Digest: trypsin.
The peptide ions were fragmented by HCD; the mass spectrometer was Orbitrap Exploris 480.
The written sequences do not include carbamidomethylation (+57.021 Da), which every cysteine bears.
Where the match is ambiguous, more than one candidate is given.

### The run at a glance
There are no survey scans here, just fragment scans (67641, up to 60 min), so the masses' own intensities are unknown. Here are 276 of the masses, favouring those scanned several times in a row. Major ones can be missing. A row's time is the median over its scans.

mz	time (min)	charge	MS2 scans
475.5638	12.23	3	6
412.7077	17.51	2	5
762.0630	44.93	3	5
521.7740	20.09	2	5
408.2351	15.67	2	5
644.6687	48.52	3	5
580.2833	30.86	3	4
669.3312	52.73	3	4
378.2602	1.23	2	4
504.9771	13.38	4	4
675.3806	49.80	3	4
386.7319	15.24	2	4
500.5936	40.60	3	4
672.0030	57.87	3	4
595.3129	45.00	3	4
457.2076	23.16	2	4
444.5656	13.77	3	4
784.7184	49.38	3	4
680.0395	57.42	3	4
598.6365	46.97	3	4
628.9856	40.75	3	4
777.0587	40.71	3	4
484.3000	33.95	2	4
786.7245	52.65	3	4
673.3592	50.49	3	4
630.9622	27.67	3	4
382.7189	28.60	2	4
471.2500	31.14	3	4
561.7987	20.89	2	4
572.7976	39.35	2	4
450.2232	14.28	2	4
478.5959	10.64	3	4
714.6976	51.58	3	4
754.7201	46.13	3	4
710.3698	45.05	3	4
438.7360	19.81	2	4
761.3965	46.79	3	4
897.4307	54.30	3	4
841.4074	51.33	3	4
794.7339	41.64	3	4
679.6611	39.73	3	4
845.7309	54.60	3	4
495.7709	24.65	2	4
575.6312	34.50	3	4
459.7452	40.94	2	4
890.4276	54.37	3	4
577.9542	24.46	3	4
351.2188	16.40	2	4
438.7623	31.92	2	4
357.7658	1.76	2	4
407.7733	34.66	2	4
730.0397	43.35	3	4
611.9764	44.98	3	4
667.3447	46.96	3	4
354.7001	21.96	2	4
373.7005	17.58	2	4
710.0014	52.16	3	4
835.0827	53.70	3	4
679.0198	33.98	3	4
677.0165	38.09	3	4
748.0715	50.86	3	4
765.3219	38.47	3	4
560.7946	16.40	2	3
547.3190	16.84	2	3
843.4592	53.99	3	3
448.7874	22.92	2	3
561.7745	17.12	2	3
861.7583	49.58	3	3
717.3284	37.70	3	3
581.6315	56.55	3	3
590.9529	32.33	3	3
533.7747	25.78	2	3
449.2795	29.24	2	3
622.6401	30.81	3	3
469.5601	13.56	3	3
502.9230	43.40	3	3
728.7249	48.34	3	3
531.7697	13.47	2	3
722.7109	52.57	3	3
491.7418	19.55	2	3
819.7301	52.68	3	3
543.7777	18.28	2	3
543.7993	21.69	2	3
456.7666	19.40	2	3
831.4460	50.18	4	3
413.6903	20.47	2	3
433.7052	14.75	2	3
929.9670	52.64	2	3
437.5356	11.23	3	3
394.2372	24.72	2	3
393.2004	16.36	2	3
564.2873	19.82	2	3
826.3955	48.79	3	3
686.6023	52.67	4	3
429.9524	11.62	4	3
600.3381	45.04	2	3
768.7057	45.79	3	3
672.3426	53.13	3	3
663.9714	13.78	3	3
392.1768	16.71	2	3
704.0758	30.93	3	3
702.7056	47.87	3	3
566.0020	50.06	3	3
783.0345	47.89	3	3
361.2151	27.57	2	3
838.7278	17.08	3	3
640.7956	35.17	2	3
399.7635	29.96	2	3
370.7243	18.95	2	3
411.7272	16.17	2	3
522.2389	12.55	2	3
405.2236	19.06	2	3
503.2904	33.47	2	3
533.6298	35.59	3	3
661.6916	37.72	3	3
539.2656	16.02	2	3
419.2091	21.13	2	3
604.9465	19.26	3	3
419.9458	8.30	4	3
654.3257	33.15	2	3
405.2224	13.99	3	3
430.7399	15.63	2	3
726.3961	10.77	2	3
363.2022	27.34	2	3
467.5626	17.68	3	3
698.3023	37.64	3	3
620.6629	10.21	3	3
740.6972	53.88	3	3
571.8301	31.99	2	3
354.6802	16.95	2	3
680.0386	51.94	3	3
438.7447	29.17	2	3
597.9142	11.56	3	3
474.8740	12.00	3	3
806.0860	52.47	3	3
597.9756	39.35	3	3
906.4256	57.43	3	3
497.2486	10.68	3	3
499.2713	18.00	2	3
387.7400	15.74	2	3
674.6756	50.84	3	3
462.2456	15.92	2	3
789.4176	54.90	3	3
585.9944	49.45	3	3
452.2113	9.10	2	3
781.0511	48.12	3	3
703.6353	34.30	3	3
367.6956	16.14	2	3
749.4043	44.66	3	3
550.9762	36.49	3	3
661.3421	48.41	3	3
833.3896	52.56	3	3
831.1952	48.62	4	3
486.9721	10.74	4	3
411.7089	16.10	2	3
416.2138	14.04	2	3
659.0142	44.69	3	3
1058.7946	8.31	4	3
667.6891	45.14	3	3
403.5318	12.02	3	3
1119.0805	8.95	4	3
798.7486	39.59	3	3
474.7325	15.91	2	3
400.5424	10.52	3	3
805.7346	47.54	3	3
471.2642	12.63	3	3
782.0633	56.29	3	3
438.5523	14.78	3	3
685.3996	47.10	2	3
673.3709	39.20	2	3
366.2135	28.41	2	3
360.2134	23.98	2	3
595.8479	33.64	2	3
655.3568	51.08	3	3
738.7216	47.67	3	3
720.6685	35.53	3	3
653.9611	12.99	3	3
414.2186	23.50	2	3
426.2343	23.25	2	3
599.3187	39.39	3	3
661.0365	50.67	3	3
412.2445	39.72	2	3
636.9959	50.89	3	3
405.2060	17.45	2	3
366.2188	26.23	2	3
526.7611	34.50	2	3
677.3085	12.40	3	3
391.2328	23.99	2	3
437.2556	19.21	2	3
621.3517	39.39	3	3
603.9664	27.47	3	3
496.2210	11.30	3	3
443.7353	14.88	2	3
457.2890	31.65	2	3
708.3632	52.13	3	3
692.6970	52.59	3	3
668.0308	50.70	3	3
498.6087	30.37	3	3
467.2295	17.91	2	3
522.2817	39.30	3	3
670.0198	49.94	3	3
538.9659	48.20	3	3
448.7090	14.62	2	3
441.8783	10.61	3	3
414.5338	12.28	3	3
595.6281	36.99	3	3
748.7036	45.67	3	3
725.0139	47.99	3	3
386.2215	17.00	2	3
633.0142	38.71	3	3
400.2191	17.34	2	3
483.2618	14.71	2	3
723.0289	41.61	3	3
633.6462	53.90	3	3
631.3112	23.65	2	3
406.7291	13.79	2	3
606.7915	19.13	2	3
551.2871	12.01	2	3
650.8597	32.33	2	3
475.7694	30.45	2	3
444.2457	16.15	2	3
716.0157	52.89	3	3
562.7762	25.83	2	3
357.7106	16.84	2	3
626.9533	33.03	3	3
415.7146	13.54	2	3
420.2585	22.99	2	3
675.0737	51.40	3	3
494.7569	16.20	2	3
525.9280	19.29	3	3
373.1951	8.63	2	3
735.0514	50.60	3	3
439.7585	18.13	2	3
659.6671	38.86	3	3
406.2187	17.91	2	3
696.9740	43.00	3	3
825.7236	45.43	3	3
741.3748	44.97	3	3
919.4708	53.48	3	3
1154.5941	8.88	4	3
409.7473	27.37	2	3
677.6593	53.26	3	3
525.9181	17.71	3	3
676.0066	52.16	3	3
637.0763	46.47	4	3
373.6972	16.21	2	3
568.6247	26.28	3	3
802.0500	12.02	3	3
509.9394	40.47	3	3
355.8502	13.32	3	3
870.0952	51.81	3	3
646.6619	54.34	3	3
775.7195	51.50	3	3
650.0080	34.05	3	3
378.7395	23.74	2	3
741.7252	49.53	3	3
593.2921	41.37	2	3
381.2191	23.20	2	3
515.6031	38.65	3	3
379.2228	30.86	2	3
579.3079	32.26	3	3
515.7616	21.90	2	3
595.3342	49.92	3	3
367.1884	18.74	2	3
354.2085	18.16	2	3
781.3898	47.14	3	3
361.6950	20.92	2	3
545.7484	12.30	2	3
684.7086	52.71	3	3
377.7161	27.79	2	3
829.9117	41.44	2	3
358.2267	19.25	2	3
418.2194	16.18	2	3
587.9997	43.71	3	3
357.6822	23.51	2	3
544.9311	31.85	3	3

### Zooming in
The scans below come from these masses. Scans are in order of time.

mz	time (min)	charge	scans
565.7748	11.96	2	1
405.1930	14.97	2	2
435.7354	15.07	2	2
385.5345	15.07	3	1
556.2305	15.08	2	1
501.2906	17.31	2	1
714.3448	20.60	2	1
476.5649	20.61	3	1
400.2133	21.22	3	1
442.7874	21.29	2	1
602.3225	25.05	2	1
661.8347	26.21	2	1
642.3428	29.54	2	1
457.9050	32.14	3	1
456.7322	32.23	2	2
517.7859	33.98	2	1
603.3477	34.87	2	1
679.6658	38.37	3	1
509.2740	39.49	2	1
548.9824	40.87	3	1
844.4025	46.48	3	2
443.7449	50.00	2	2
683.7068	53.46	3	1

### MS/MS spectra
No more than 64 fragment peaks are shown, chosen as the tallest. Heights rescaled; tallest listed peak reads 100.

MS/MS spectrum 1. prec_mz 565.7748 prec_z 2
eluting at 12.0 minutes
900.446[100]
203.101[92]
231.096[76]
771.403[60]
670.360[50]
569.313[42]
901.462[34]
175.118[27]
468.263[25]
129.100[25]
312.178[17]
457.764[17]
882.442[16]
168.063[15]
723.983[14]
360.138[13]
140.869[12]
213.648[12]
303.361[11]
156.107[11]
Fragment ions:
y1	175.118
y2	312.178
y4	468.263
y5	569.313
y6	670.360
y7	771.403
y8	900.446
b2	231.096
b3	360.138
y8-H2O	882.442
a2	203.101
Assignment: TEETTTGVHR
Conf.: confident, 99%
Competing matches: n/a

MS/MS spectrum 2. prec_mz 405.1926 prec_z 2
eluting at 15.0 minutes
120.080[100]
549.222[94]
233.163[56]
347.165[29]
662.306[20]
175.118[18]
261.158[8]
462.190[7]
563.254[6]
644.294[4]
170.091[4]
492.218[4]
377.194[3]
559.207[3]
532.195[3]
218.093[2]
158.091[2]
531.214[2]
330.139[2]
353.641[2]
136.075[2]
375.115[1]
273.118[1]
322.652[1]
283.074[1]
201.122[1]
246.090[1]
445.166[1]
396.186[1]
Fragment ions:
y1	175.118
y3	347.165
y4	462.190
y5	549.222
y6	662.306
b2	261.158
y1-NH3	158.091
y2-NH3	273.118
y3-NH3	330.139
y4-NH3	445.166
y5-H2O	531.214
y5-NH3	532.195
y6-H2O	644.294
y6-H2O^2	322.652
a2	233.163
precursor-H2O^2	396.186
internal LS	201.122
internal SDGD	375.115
imm. F	120.080
Assignment: FLSDGDR
Conf.: confident, 98%
Competing matches: n/a

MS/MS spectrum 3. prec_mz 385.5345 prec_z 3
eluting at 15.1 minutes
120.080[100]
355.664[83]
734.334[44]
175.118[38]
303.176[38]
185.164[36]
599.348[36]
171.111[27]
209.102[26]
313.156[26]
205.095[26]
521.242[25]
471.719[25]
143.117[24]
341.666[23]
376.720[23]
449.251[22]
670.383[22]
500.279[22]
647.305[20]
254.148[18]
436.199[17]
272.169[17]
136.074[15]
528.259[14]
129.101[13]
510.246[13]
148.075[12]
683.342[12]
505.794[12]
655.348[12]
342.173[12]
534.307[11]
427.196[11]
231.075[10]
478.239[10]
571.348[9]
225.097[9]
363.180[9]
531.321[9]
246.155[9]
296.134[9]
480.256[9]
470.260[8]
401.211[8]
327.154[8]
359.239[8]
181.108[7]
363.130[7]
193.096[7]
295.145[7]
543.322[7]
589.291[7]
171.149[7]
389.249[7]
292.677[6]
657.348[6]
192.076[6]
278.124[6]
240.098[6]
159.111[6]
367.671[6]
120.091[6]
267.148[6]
Fragment ions:
y1	175.118
y3	363.180
y4	510.246
y5	647.305
y6	734.334
y6^2	367.671
y7^2	436.199
y8^2	471.719
y9^2	528.259
y7-H2O^2	427.196
a2	185.164
internal AHS-H2O	278.124
internal AHS	296.134
imm. F	120.080
Assignment: VIAHSHFMGR
Conf.: confident, 99%
Competing matches: n/a

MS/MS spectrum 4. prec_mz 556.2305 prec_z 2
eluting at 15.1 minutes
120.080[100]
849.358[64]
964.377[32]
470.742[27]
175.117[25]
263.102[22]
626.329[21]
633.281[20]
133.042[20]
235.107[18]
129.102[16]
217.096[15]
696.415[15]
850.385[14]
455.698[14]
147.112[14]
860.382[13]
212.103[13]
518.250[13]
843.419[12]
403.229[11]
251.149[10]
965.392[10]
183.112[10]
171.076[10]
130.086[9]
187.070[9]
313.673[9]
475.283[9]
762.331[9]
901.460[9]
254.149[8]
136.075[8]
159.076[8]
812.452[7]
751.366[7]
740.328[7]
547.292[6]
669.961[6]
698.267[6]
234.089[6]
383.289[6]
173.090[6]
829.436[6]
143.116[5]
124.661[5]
Fragment ions:
y1	175.117
y3	403.229
y4	518.250
y5	633.281
y6	762.331
y7	849.358
y8	964.377
b2	263.102
a2	235.107
imm. F	120.080
Assignment: FDSEDDVER
Conf.: confident, 99%
Competing matches: n/a

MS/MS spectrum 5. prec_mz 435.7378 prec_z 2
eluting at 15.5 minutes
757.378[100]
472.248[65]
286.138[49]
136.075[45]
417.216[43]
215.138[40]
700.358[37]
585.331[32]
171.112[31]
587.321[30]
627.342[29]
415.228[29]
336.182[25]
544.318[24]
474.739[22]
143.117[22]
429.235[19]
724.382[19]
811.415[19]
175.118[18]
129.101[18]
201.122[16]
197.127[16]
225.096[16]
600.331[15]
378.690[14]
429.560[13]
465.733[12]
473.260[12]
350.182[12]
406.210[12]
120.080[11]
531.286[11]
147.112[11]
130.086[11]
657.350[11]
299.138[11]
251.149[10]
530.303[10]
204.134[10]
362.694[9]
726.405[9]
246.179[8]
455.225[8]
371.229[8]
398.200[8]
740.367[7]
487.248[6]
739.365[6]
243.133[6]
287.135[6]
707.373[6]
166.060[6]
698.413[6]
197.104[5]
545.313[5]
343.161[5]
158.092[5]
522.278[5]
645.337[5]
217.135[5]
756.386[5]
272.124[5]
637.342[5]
Fragment ions:
y1	147.112
y2	204.134
y4	415.228
y5	472.248
y6	585.331
y7	700.358
y8	757.378
b2	171.112
b3	286.138
y1-H2O	129.101
y1-NH3	130.086
y4-NH3	398.200
y5-NH3	455.225
y8-H2O	739.365
a2	143.117
internal GDLG	343.161
Assignment: LGDLGPNGK
Conf.: confident, 99%
Competing matches: n/a

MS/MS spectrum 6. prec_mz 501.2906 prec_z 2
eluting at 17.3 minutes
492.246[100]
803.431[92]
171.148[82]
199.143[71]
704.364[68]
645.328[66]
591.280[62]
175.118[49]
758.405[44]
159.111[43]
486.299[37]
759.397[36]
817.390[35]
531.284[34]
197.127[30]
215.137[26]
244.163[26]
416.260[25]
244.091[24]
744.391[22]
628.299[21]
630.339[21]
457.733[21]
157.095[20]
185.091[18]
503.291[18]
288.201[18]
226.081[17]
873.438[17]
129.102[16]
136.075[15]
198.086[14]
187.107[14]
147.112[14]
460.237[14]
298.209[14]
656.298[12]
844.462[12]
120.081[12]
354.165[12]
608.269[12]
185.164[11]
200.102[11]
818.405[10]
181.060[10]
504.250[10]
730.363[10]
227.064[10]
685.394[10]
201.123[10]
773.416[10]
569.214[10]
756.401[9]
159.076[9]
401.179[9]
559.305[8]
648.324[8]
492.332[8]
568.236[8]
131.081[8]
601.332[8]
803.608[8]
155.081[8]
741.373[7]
Fragment ions:
y1	175.118
y4	504.250
y5	591.280
y6	704.364
y7	803.431
b2	199.143
b3	298.209
a2	171.148
Assignment: VVVLSNTNR
Conf.: likely, 80%
Competing matches: other (unlikely, 20%)

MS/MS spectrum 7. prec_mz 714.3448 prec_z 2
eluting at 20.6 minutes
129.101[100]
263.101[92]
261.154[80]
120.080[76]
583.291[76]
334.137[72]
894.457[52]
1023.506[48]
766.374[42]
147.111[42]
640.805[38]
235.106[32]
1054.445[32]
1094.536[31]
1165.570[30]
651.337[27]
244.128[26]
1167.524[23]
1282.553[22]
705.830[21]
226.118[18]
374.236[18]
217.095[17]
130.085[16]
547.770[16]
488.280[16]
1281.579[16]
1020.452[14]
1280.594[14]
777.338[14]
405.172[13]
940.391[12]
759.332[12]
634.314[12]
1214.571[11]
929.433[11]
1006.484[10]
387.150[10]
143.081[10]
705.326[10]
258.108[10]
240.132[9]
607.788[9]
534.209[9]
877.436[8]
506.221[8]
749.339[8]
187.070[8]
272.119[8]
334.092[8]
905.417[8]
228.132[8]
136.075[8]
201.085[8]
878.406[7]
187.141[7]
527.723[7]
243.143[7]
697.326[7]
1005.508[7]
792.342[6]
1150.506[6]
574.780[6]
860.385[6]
Fragment ions:
y1	147.111
y2	261.154
y3	374.236
y4	488.280
y5	651.337
y6	766.374
y7	894.457
y8	1023.506
y9	1094.536
y9^2	547.770
y10	1165.570
y10^2	583.291
y11	1280.594
y11^2	640.805
b2	263.101
b3	334.137
b4	405.172
b5	534.209
b7	777.338
b8	940.391
b9	1054.445
b9^2	527.723
b10	1167.524
b11	1281.579
y1-H2O	129.101
y1-NH3	130.085
y2-H2O	243.143
y2-NH3	244.128
y5-NH3	634.314
y6-NH3	749.339
y7-NH3	877.436
y8-H2O	1005.508
y8-NH3	1006.484
y10-NH3^2	574.780
b7-H2O	759.332
b10-NH3	1150.506
a2	235.106
a5	506.221
precursor-H2O^2	705.326
precursor-NH3^2	705.830
internal AA	143.081
internal DA	187.070
internal AE	201.085
internal NL	228.132
internal DAA	258.108
internal DAAE	387.150
imm. F	120.080
imm. Y	136.075
Assignment: FDAAEKDYNLNK
Conf.: confident, 99%
Competing matches: n/a

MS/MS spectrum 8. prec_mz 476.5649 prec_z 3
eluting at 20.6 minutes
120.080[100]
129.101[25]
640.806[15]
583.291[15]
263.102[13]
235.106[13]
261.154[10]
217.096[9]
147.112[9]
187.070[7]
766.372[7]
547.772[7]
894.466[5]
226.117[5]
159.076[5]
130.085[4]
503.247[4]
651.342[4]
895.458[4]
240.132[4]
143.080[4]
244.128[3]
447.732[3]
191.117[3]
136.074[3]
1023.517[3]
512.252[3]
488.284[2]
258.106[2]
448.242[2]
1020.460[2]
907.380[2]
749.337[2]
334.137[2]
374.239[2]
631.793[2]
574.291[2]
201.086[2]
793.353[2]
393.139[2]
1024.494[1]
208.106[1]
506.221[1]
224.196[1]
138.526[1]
The same neutral mass as scan 7, in a different charge state and at about the same time. Shared peaks include scan 7's y4, y5, y6, y7, y8, y9^2, y10^2 and y11^2.
Fragment ions:
y1	147.112
y2	261.154
y3	374.239
y4	488.284
y5	651.342
y6	766.372
y7	894.466
y7^2	447.732
y8	1023.517
y8^2	512.252
y9^2	547.772
y10^2	583.291
y11^2	640.806
b2	263.102
b3	334.137
y1-H2O	129.101
y1-NH3	130.085
y2-NH3	244.128
y6-NH3	749.337
y8-H2O^2	503.247
y10-H2O^2	574.291
y11-H2O^2	631.793
a2	235.106
internal AA	143.080
internal DA-CO	159.076
internal DA	187.070
internal AE	201.086
internal DAA	258.106
internal DYN	393.139
internal DYNL	506.221
imm. F	120.080
imm. Y	136.074
Assignment: FDAAEKDYNLNK
Conf.: confident, 99%
Competing matches: n/a

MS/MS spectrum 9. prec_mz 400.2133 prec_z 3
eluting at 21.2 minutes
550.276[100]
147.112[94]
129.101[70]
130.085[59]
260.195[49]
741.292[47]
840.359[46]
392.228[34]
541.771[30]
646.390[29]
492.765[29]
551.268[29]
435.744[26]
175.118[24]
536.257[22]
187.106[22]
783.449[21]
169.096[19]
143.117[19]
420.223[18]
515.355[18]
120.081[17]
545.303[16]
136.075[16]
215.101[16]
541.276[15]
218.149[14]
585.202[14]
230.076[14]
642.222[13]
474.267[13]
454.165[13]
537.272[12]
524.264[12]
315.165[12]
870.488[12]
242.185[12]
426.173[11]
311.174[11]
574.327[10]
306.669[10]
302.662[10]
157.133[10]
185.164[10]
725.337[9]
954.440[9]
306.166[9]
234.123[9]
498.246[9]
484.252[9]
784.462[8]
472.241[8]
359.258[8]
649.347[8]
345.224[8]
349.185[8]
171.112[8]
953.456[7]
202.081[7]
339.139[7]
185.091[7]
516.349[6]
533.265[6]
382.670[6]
Fragment ions:
y1	147.112
y2	260.195
y3	359.258
y5	515.355
y6	646.390
y7	783.449
y7^2	392.228
y8	870.488
y8^2	435.744
y9^2	492.765
y10^2	550.276
b2	215.101
b7	741.292
b8	840.359
y1-H2O	129.101
y1-NH3	130.085
y2-H2O	242.185
y9-NH3^2	484.252
y10-H2O^2	541.276
y10-NH3^2	541.771
a2	187.106
internal NS	202.081
internal DN	230.076
internal NSH	339.139
internal DNSH	454.165
Assignment: VDNSHMGVVLK
Conf.: confident, 99%
Competing matches: n/a

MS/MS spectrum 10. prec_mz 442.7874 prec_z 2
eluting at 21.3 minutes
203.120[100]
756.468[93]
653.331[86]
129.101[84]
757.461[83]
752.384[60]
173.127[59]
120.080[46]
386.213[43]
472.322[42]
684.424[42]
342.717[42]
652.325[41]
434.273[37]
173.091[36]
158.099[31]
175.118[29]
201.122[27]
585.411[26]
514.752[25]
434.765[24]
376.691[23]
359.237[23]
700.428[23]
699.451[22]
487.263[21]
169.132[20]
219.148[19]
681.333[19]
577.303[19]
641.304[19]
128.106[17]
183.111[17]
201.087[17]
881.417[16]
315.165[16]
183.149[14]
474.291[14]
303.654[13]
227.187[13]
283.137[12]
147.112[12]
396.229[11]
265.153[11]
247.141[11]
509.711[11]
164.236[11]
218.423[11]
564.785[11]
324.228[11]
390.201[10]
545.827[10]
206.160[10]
Fragment ions:
y1	175.118
y3	359.237
y4	472.322
y5	585.411
y6	699.451
y7	756.468
b3-NH3	283.137
b4-NH3	396.229
precursor-NH3^2	434.273
Assignment: KGNLIALR
Conf.: probable, 90%
Competing matches: KGNLLALR (unlikely, 5%)
The sequence fits with Ile and with Leu.

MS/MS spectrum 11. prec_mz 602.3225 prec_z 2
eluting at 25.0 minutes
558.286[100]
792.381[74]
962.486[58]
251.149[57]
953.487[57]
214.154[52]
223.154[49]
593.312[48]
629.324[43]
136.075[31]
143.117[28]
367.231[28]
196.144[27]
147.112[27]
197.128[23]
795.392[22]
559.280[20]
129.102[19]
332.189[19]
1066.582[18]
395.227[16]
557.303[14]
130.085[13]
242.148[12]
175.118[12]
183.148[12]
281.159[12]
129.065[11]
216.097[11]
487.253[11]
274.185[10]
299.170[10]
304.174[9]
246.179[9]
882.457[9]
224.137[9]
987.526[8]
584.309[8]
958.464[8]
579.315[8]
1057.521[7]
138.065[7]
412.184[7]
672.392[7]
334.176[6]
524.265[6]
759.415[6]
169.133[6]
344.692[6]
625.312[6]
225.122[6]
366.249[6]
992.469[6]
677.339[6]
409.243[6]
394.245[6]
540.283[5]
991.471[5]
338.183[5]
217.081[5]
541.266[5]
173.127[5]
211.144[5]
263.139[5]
Fragment ions:
y1	147.112
y3	332.189
y5	558.286
y6	629.324
y7	792.381
y9	962.486
b2	242.148
b3	299.170
b10	1057.521
y1-H2O	129.102
y1-NH3	130.085
b2-H2O	224.137
b2-NH3	225.122
b3-H2O	281.159
b4-H2O	394.245
b4-NH3	395.227
b5-H2O	557.303
a2	214.154
precursor-H2O^2	593.312
internal GIY	334.176
imm. Y	136.075
Assignment: QIGIYAPEGQK
Conf.: confident, 99%
Competing matches: n/a

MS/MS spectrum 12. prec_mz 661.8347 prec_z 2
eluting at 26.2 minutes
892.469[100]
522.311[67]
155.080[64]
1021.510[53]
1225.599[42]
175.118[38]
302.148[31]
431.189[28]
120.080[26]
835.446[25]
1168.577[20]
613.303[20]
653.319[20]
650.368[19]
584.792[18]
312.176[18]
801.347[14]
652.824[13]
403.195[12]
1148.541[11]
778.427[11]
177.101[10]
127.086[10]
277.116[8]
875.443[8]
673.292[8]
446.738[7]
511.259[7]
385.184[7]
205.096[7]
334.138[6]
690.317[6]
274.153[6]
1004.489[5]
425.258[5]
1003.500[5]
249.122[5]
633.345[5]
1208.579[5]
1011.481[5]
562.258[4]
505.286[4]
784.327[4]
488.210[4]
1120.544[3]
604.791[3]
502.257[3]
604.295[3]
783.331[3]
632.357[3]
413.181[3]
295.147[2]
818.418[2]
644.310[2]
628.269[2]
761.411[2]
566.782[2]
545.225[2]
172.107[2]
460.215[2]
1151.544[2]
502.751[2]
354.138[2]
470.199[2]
Fragment ions:
y1	175.118
y2	312.176
y3	425.258
y4	522.311
y5	650.368
y6	778.427
y7	835.446
y8	892.469
y8^2	446.738
y9	1021.510
y9^2	511.259
y10	1168.577
y10^2	584.792
y11	1225.599
y11^2	613.303
b2	155.080
b3	302.148
b4	431.189
b5	488.210
b7	673.292
b8	801.347
b10	1011.481
b11	1148.541
y2-NH3	295.147
y4-NH3	505.286
y5-NH3	633.345
y7-NH3	818.418
y8-NH3	875.443
y9-H2O	1003.500
y9-NH3	1004.489
y9-H2O^2	502.257
y10-NH3	1151.544
y11-NH3	1208.579
y11-H2O^2	604.295
y11-NH3^2	604.791
b4-H2O	413.181
b5-H2O	470.199
b8-H2O	783.331
b8-NH3	784.327
a2	127.086
a3	274.153
a4	403.195
a5	460.215
a11	1120.544
precursor-H2O^2	652.824
precursor-NH3^2	653.319
internal GF-CO	177.101
internal GF	205.096
internal FE-CO	249.122
internal FE	277.116
internal GFE	334.138
imm. F	120.080
Assignment: PGFEGGQQPLHR
Conf.: confident, 99%
Competing matches: n/a

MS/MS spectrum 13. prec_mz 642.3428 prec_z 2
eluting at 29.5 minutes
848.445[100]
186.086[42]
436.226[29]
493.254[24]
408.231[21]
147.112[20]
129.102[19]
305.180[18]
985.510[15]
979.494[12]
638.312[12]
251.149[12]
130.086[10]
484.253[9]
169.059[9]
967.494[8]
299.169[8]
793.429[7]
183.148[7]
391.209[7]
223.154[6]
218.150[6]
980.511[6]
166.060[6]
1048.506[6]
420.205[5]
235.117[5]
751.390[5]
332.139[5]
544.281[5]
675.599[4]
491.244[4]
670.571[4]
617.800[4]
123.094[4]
Fragment ions:
y1	147.112
y2	218.150
y3	305.180
y4	420.205
y5	491.244
y6	638.312
y7	751.390
y8	848.445
y9	985.510
y9^2	493.254
b2	186.086
b3	299.169
b4	436.226
b7	793.429
b9	979.494
y1-H2O	129.102
y1-NH3	130.086
y9-H2O	967.494
y9-H2O^2	484.253
b2-NH3	169.059
b10-H2O	1048.506
a4	408.231
internal IH-CO	223.154
internal HP	235.117
internal IH	251.149
Assignment: GQIHPIFADSAK
Conf.: confident, 99%
Competing matches: n/a

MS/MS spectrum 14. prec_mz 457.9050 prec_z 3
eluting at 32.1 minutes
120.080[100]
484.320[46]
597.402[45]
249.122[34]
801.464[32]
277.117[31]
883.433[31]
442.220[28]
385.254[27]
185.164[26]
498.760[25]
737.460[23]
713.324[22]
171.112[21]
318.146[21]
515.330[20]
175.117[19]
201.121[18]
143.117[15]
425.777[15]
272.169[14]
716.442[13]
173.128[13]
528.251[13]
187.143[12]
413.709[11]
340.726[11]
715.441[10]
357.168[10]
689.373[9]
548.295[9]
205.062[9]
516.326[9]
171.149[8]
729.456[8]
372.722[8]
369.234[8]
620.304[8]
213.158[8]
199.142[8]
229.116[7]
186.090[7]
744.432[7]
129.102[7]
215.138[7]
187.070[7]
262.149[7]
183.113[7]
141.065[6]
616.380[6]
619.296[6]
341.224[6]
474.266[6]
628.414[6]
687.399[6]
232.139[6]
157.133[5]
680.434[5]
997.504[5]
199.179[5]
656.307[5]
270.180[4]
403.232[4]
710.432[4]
Fragment ions:
y1	175.117
y2	262.149
y4	528.251
y5	656.307
y6	713.324
y6^2	357.168
y7^2	413.709
y8	883.433
y8^2	442.220
y9^2	498.760
y10^2	548.295
b2	277.117
a2	249.122
internal VLG	270.180
imm. F	120.080
Assignment: FEVLGLGQHESR
Conf.: confident, 99%
Competing matches: n/a

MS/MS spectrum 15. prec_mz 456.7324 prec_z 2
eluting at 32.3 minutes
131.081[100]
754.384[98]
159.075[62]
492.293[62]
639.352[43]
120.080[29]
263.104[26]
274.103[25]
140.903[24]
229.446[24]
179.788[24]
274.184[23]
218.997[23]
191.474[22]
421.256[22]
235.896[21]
Fragment ions: none
Assignment: unassigned

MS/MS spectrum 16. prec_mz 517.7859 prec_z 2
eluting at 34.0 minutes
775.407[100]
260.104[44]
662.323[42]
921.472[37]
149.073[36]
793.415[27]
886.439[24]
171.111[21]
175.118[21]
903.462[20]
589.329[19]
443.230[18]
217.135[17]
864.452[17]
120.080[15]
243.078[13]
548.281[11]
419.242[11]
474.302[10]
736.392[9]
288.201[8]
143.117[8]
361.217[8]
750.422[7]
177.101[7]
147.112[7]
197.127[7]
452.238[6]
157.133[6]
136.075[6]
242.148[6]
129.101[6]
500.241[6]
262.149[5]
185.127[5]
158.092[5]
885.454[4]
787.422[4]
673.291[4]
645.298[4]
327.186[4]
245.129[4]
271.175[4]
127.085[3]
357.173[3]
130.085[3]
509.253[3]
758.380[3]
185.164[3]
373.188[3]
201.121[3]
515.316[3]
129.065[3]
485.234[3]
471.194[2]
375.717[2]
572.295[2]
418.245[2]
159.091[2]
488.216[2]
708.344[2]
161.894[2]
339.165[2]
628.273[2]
Fragment ions:
y1	175.118
y2	262.149
y3	361.217
y4	474.302
y5	589.329
y6	736.392
y7	793.415
y8	864.452
y9	921.472
b2	171.111
b3	242.148
y1-NH3	158.092
y5-NH3	572.295
y7-H2O	775.407
y9-H2O	903.462
y9-H2O^2	452.238
a2	143.117
internal GA	129.065
imm. F	120.080
Assignment: LGAGFDIVSR
Conf.: confident, 99%
Competing matches: n/a

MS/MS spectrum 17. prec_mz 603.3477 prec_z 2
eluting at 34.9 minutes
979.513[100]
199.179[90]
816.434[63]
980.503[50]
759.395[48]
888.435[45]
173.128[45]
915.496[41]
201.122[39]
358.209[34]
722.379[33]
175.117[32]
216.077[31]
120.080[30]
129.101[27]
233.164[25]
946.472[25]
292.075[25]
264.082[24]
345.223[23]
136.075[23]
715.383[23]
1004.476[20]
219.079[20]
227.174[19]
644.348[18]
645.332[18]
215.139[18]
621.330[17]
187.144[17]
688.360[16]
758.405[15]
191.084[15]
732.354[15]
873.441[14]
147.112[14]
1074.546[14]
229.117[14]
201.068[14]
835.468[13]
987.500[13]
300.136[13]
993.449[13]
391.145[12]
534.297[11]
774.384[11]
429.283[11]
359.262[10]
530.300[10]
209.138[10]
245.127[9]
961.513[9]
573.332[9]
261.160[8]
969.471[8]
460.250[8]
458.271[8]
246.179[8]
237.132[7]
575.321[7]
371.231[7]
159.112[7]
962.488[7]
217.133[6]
Fragment ions:
y1	175.117
y4	534.297
y5	621.330
y6	722.379
y7	835.468
y9	979.513
b2	227.174
b4	371.231
y9-H2O	961.513
y9-NH3	962.488
a2	199.179
imm. Y	136.075
Assignment: LIGSLTSPYVR
Conf.: confident, 99%
Competing matches: n/a

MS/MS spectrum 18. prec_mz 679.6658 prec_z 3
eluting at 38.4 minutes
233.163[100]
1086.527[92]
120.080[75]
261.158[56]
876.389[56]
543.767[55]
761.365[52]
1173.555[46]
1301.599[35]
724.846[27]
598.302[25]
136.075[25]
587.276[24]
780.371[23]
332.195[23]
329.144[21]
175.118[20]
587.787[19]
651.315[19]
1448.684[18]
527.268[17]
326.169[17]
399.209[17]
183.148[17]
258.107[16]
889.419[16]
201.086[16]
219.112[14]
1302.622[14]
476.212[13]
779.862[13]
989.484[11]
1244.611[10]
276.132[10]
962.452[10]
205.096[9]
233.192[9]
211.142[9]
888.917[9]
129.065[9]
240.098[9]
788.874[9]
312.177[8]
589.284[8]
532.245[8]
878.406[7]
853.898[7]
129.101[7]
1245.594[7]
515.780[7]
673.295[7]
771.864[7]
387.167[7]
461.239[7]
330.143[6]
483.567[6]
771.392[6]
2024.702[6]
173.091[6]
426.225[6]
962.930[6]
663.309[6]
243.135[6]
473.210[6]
Fragment ions: none
Assignment: no confident match

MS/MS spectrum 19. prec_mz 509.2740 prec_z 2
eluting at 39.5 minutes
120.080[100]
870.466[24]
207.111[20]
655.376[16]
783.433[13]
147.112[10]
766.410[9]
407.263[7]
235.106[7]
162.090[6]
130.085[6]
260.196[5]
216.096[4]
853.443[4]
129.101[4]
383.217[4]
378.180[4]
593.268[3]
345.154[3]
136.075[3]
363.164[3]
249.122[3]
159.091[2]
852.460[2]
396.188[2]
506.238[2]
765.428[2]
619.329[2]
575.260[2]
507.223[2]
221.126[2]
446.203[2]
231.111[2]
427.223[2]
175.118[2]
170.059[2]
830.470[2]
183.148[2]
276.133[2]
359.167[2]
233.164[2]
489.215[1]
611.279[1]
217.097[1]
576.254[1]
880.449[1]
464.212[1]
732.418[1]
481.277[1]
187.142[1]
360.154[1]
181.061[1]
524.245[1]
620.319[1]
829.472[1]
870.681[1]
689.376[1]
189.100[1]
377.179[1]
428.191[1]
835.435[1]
Fragment ions:
y1	147.112
y2	260.196
y3	407.263
y5	655.376
y6	783.433
y7	870.466
b2	235.106
b3	363.164
b5	611.279
y1-H2O	129.101
y1-NH3	130.085
y6-H2O	765.428
y6-NH3	766.410
y6-H2O^2	383.217
y7-H2O	852.460
y7-NH3	853.443
y7-NH3^2	427.223
b2-H2O	217.097
b3-H2O	345.154
b5-H2O	593.268
a2	207.111
internal SQ	216.096
internal FT-CO	221.126
internal FT-H2O	231.111
internal FT	249.122
internal QF	276.133
internal QFT-H2O	359.167
internal QFT	377.179
internal FTF-H2O	378.180
internal FTF	396.188
internal SQFT	464.212
internal QFTF	524.245
imm. F	120.080
Assignment: FSQFTFIK
Conf.: confident, 99%
Competing matches: n/a

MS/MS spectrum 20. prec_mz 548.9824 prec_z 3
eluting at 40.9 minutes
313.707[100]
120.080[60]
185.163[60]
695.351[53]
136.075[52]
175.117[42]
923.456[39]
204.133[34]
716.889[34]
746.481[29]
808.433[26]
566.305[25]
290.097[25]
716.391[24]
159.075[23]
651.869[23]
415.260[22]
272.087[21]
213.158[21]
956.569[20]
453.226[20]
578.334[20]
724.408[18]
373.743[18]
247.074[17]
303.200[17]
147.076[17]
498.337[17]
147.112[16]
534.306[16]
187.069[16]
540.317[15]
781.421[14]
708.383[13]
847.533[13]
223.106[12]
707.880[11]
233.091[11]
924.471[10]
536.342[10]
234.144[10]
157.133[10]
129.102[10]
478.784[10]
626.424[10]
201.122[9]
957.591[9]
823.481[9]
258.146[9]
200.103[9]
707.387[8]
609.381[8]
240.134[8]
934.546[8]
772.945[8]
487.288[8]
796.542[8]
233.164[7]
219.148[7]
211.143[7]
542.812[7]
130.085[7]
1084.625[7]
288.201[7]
Fragment ions:
y1	175.117
y2	288.201
y4	498.337
y5	626.424
y7	796.542
y8	956.569
y8^2	478.784
y9	1084.625
y9^2	542.812
y10^2	578.334
y11^2	651.869
y12^2	716.391
b2	213.158
y9-NH3^2	534.306
y12-H2O^2	707.387
y12-NH3^2	707.880
a2	185.163
imm. F	120.080
y12-NH3^2 isotope	708.383
y12^2 isotope	716.889
Assignment: VIEFAQCGLKPLLR picked at isotope +1
Conf.: confident, 99%
Competing matches: n/a

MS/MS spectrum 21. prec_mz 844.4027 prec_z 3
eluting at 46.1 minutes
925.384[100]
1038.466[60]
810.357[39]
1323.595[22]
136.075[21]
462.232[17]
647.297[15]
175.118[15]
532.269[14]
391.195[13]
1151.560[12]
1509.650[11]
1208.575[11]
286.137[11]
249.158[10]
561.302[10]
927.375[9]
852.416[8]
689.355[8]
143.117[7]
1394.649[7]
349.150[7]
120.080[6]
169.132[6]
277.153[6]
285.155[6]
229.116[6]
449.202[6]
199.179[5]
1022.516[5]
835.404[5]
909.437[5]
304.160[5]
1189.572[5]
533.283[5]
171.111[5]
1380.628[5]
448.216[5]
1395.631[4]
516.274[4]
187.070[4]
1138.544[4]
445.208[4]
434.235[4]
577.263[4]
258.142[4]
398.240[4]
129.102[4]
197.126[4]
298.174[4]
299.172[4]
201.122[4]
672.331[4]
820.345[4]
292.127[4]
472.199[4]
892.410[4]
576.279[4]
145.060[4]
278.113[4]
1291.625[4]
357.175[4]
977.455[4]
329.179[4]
Fragment ions:
y1	175.118
y2	304.160
y4	532.269
y5	647.297
y6	810.357
y7	925.384
y8	1038.466
y9	1151.560
y9^2	576.279
y12	1394.649
y13	1509.650
b2	277.153
b3	391.195
b4	462.232
b5	561.302
b6	689.355
b7	852.416
b8	909.437
b9	1022.516
b11	1208.575
b12	1323.595
b13	1380.628
b4-NH3	445.208
b6-NH3	672.331
b7-NH3	835.404
b8-NH3	892.410
a2	249.158
a4	434.235
internal AV-CO	143.117
internal AV	171.111
internal DA	187.070
internal ID-CO	201.122
internal ID	229.116
internal YN	278.113
internal NAV	285.155
internal GID	286.137
internal QY	292.127
internal AVQ	299.172
internal YNA	349.150
internal GIDA	357.175
internal YNAV	448.216
internal YGID	449.202
imm. Y	136.075
Assignment: LYNAVQYGIDAN[Deamidated]GLIDYDEVER
Conf.: confident, 99%
Competing matches: n/a

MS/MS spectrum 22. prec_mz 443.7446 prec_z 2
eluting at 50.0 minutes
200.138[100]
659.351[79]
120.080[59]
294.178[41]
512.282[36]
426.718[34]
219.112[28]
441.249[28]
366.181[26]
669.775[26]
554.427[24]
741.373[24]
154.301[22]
Fragment ions:
y2	294.178
y3	441.249
y4	512.282
y5	659.351
a2	200.138
internal FA	219.112
internal FAF	366.181
imm. F	120.080
Assignment: NLFAFFK
Conf.: confident, 98%
Competing matches: n/a

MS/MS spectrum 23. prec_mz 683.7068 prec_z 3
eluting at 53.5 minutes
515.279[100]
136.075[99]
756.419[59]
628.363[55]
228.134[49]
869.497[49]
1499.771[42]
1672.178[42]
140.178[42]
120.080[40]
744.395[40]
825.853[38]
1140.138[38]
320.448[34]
Fragment ions:
y5	515.279
y6	628.363
y7	756.419
y8	869.497
b3	228.134
imm. F	120.080
imm. Y	136.075
Assignment: IGGVPVFYSPYLQLPVGDK
Conf.: probable, 90%
Competing matches: n/a

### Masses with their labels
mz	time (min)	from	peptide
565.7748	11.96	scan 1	TEETTTGVHR
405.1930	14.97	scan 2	FLSDGDR
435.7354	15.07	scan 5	LGDLGPNGK
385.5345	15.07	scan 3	VIAHSHFMGR
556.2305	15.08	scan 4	FDSEDDVER
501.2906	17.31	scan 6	VVVLSNTNR (uncertain)
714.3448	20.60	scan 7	FDAAEKDYNLNK
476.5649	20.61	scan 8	FDAAEKDYNLNK
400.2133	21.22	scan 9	VDNSHMGVVLK
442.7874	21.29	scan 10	KGNLIALR
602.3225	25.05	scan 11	QIGIYAPEGQK
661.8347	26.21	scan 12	PGFEGGQQPLHR
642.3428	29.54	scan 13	GQIHPIFADSAK
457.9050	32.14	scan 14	FEVLGLGQHESR
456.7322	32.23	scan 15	unlabelled
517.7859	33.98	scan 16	LGAGFDIVSR
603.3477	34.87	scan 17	LIGSLTSPYVR
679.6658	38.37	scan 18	unlabelled
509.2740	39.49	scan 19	FSQFTFIK
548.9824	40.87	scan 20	VIEFAQCGLKPLLR picked at isotope +1
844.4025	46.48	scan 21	LYNAVQYGIDAN[Deamidated]GLIDYDEVER
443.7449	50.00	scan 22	NLFAFFK
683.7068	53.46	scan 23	IGGVPVFYSPYLQLPVGDK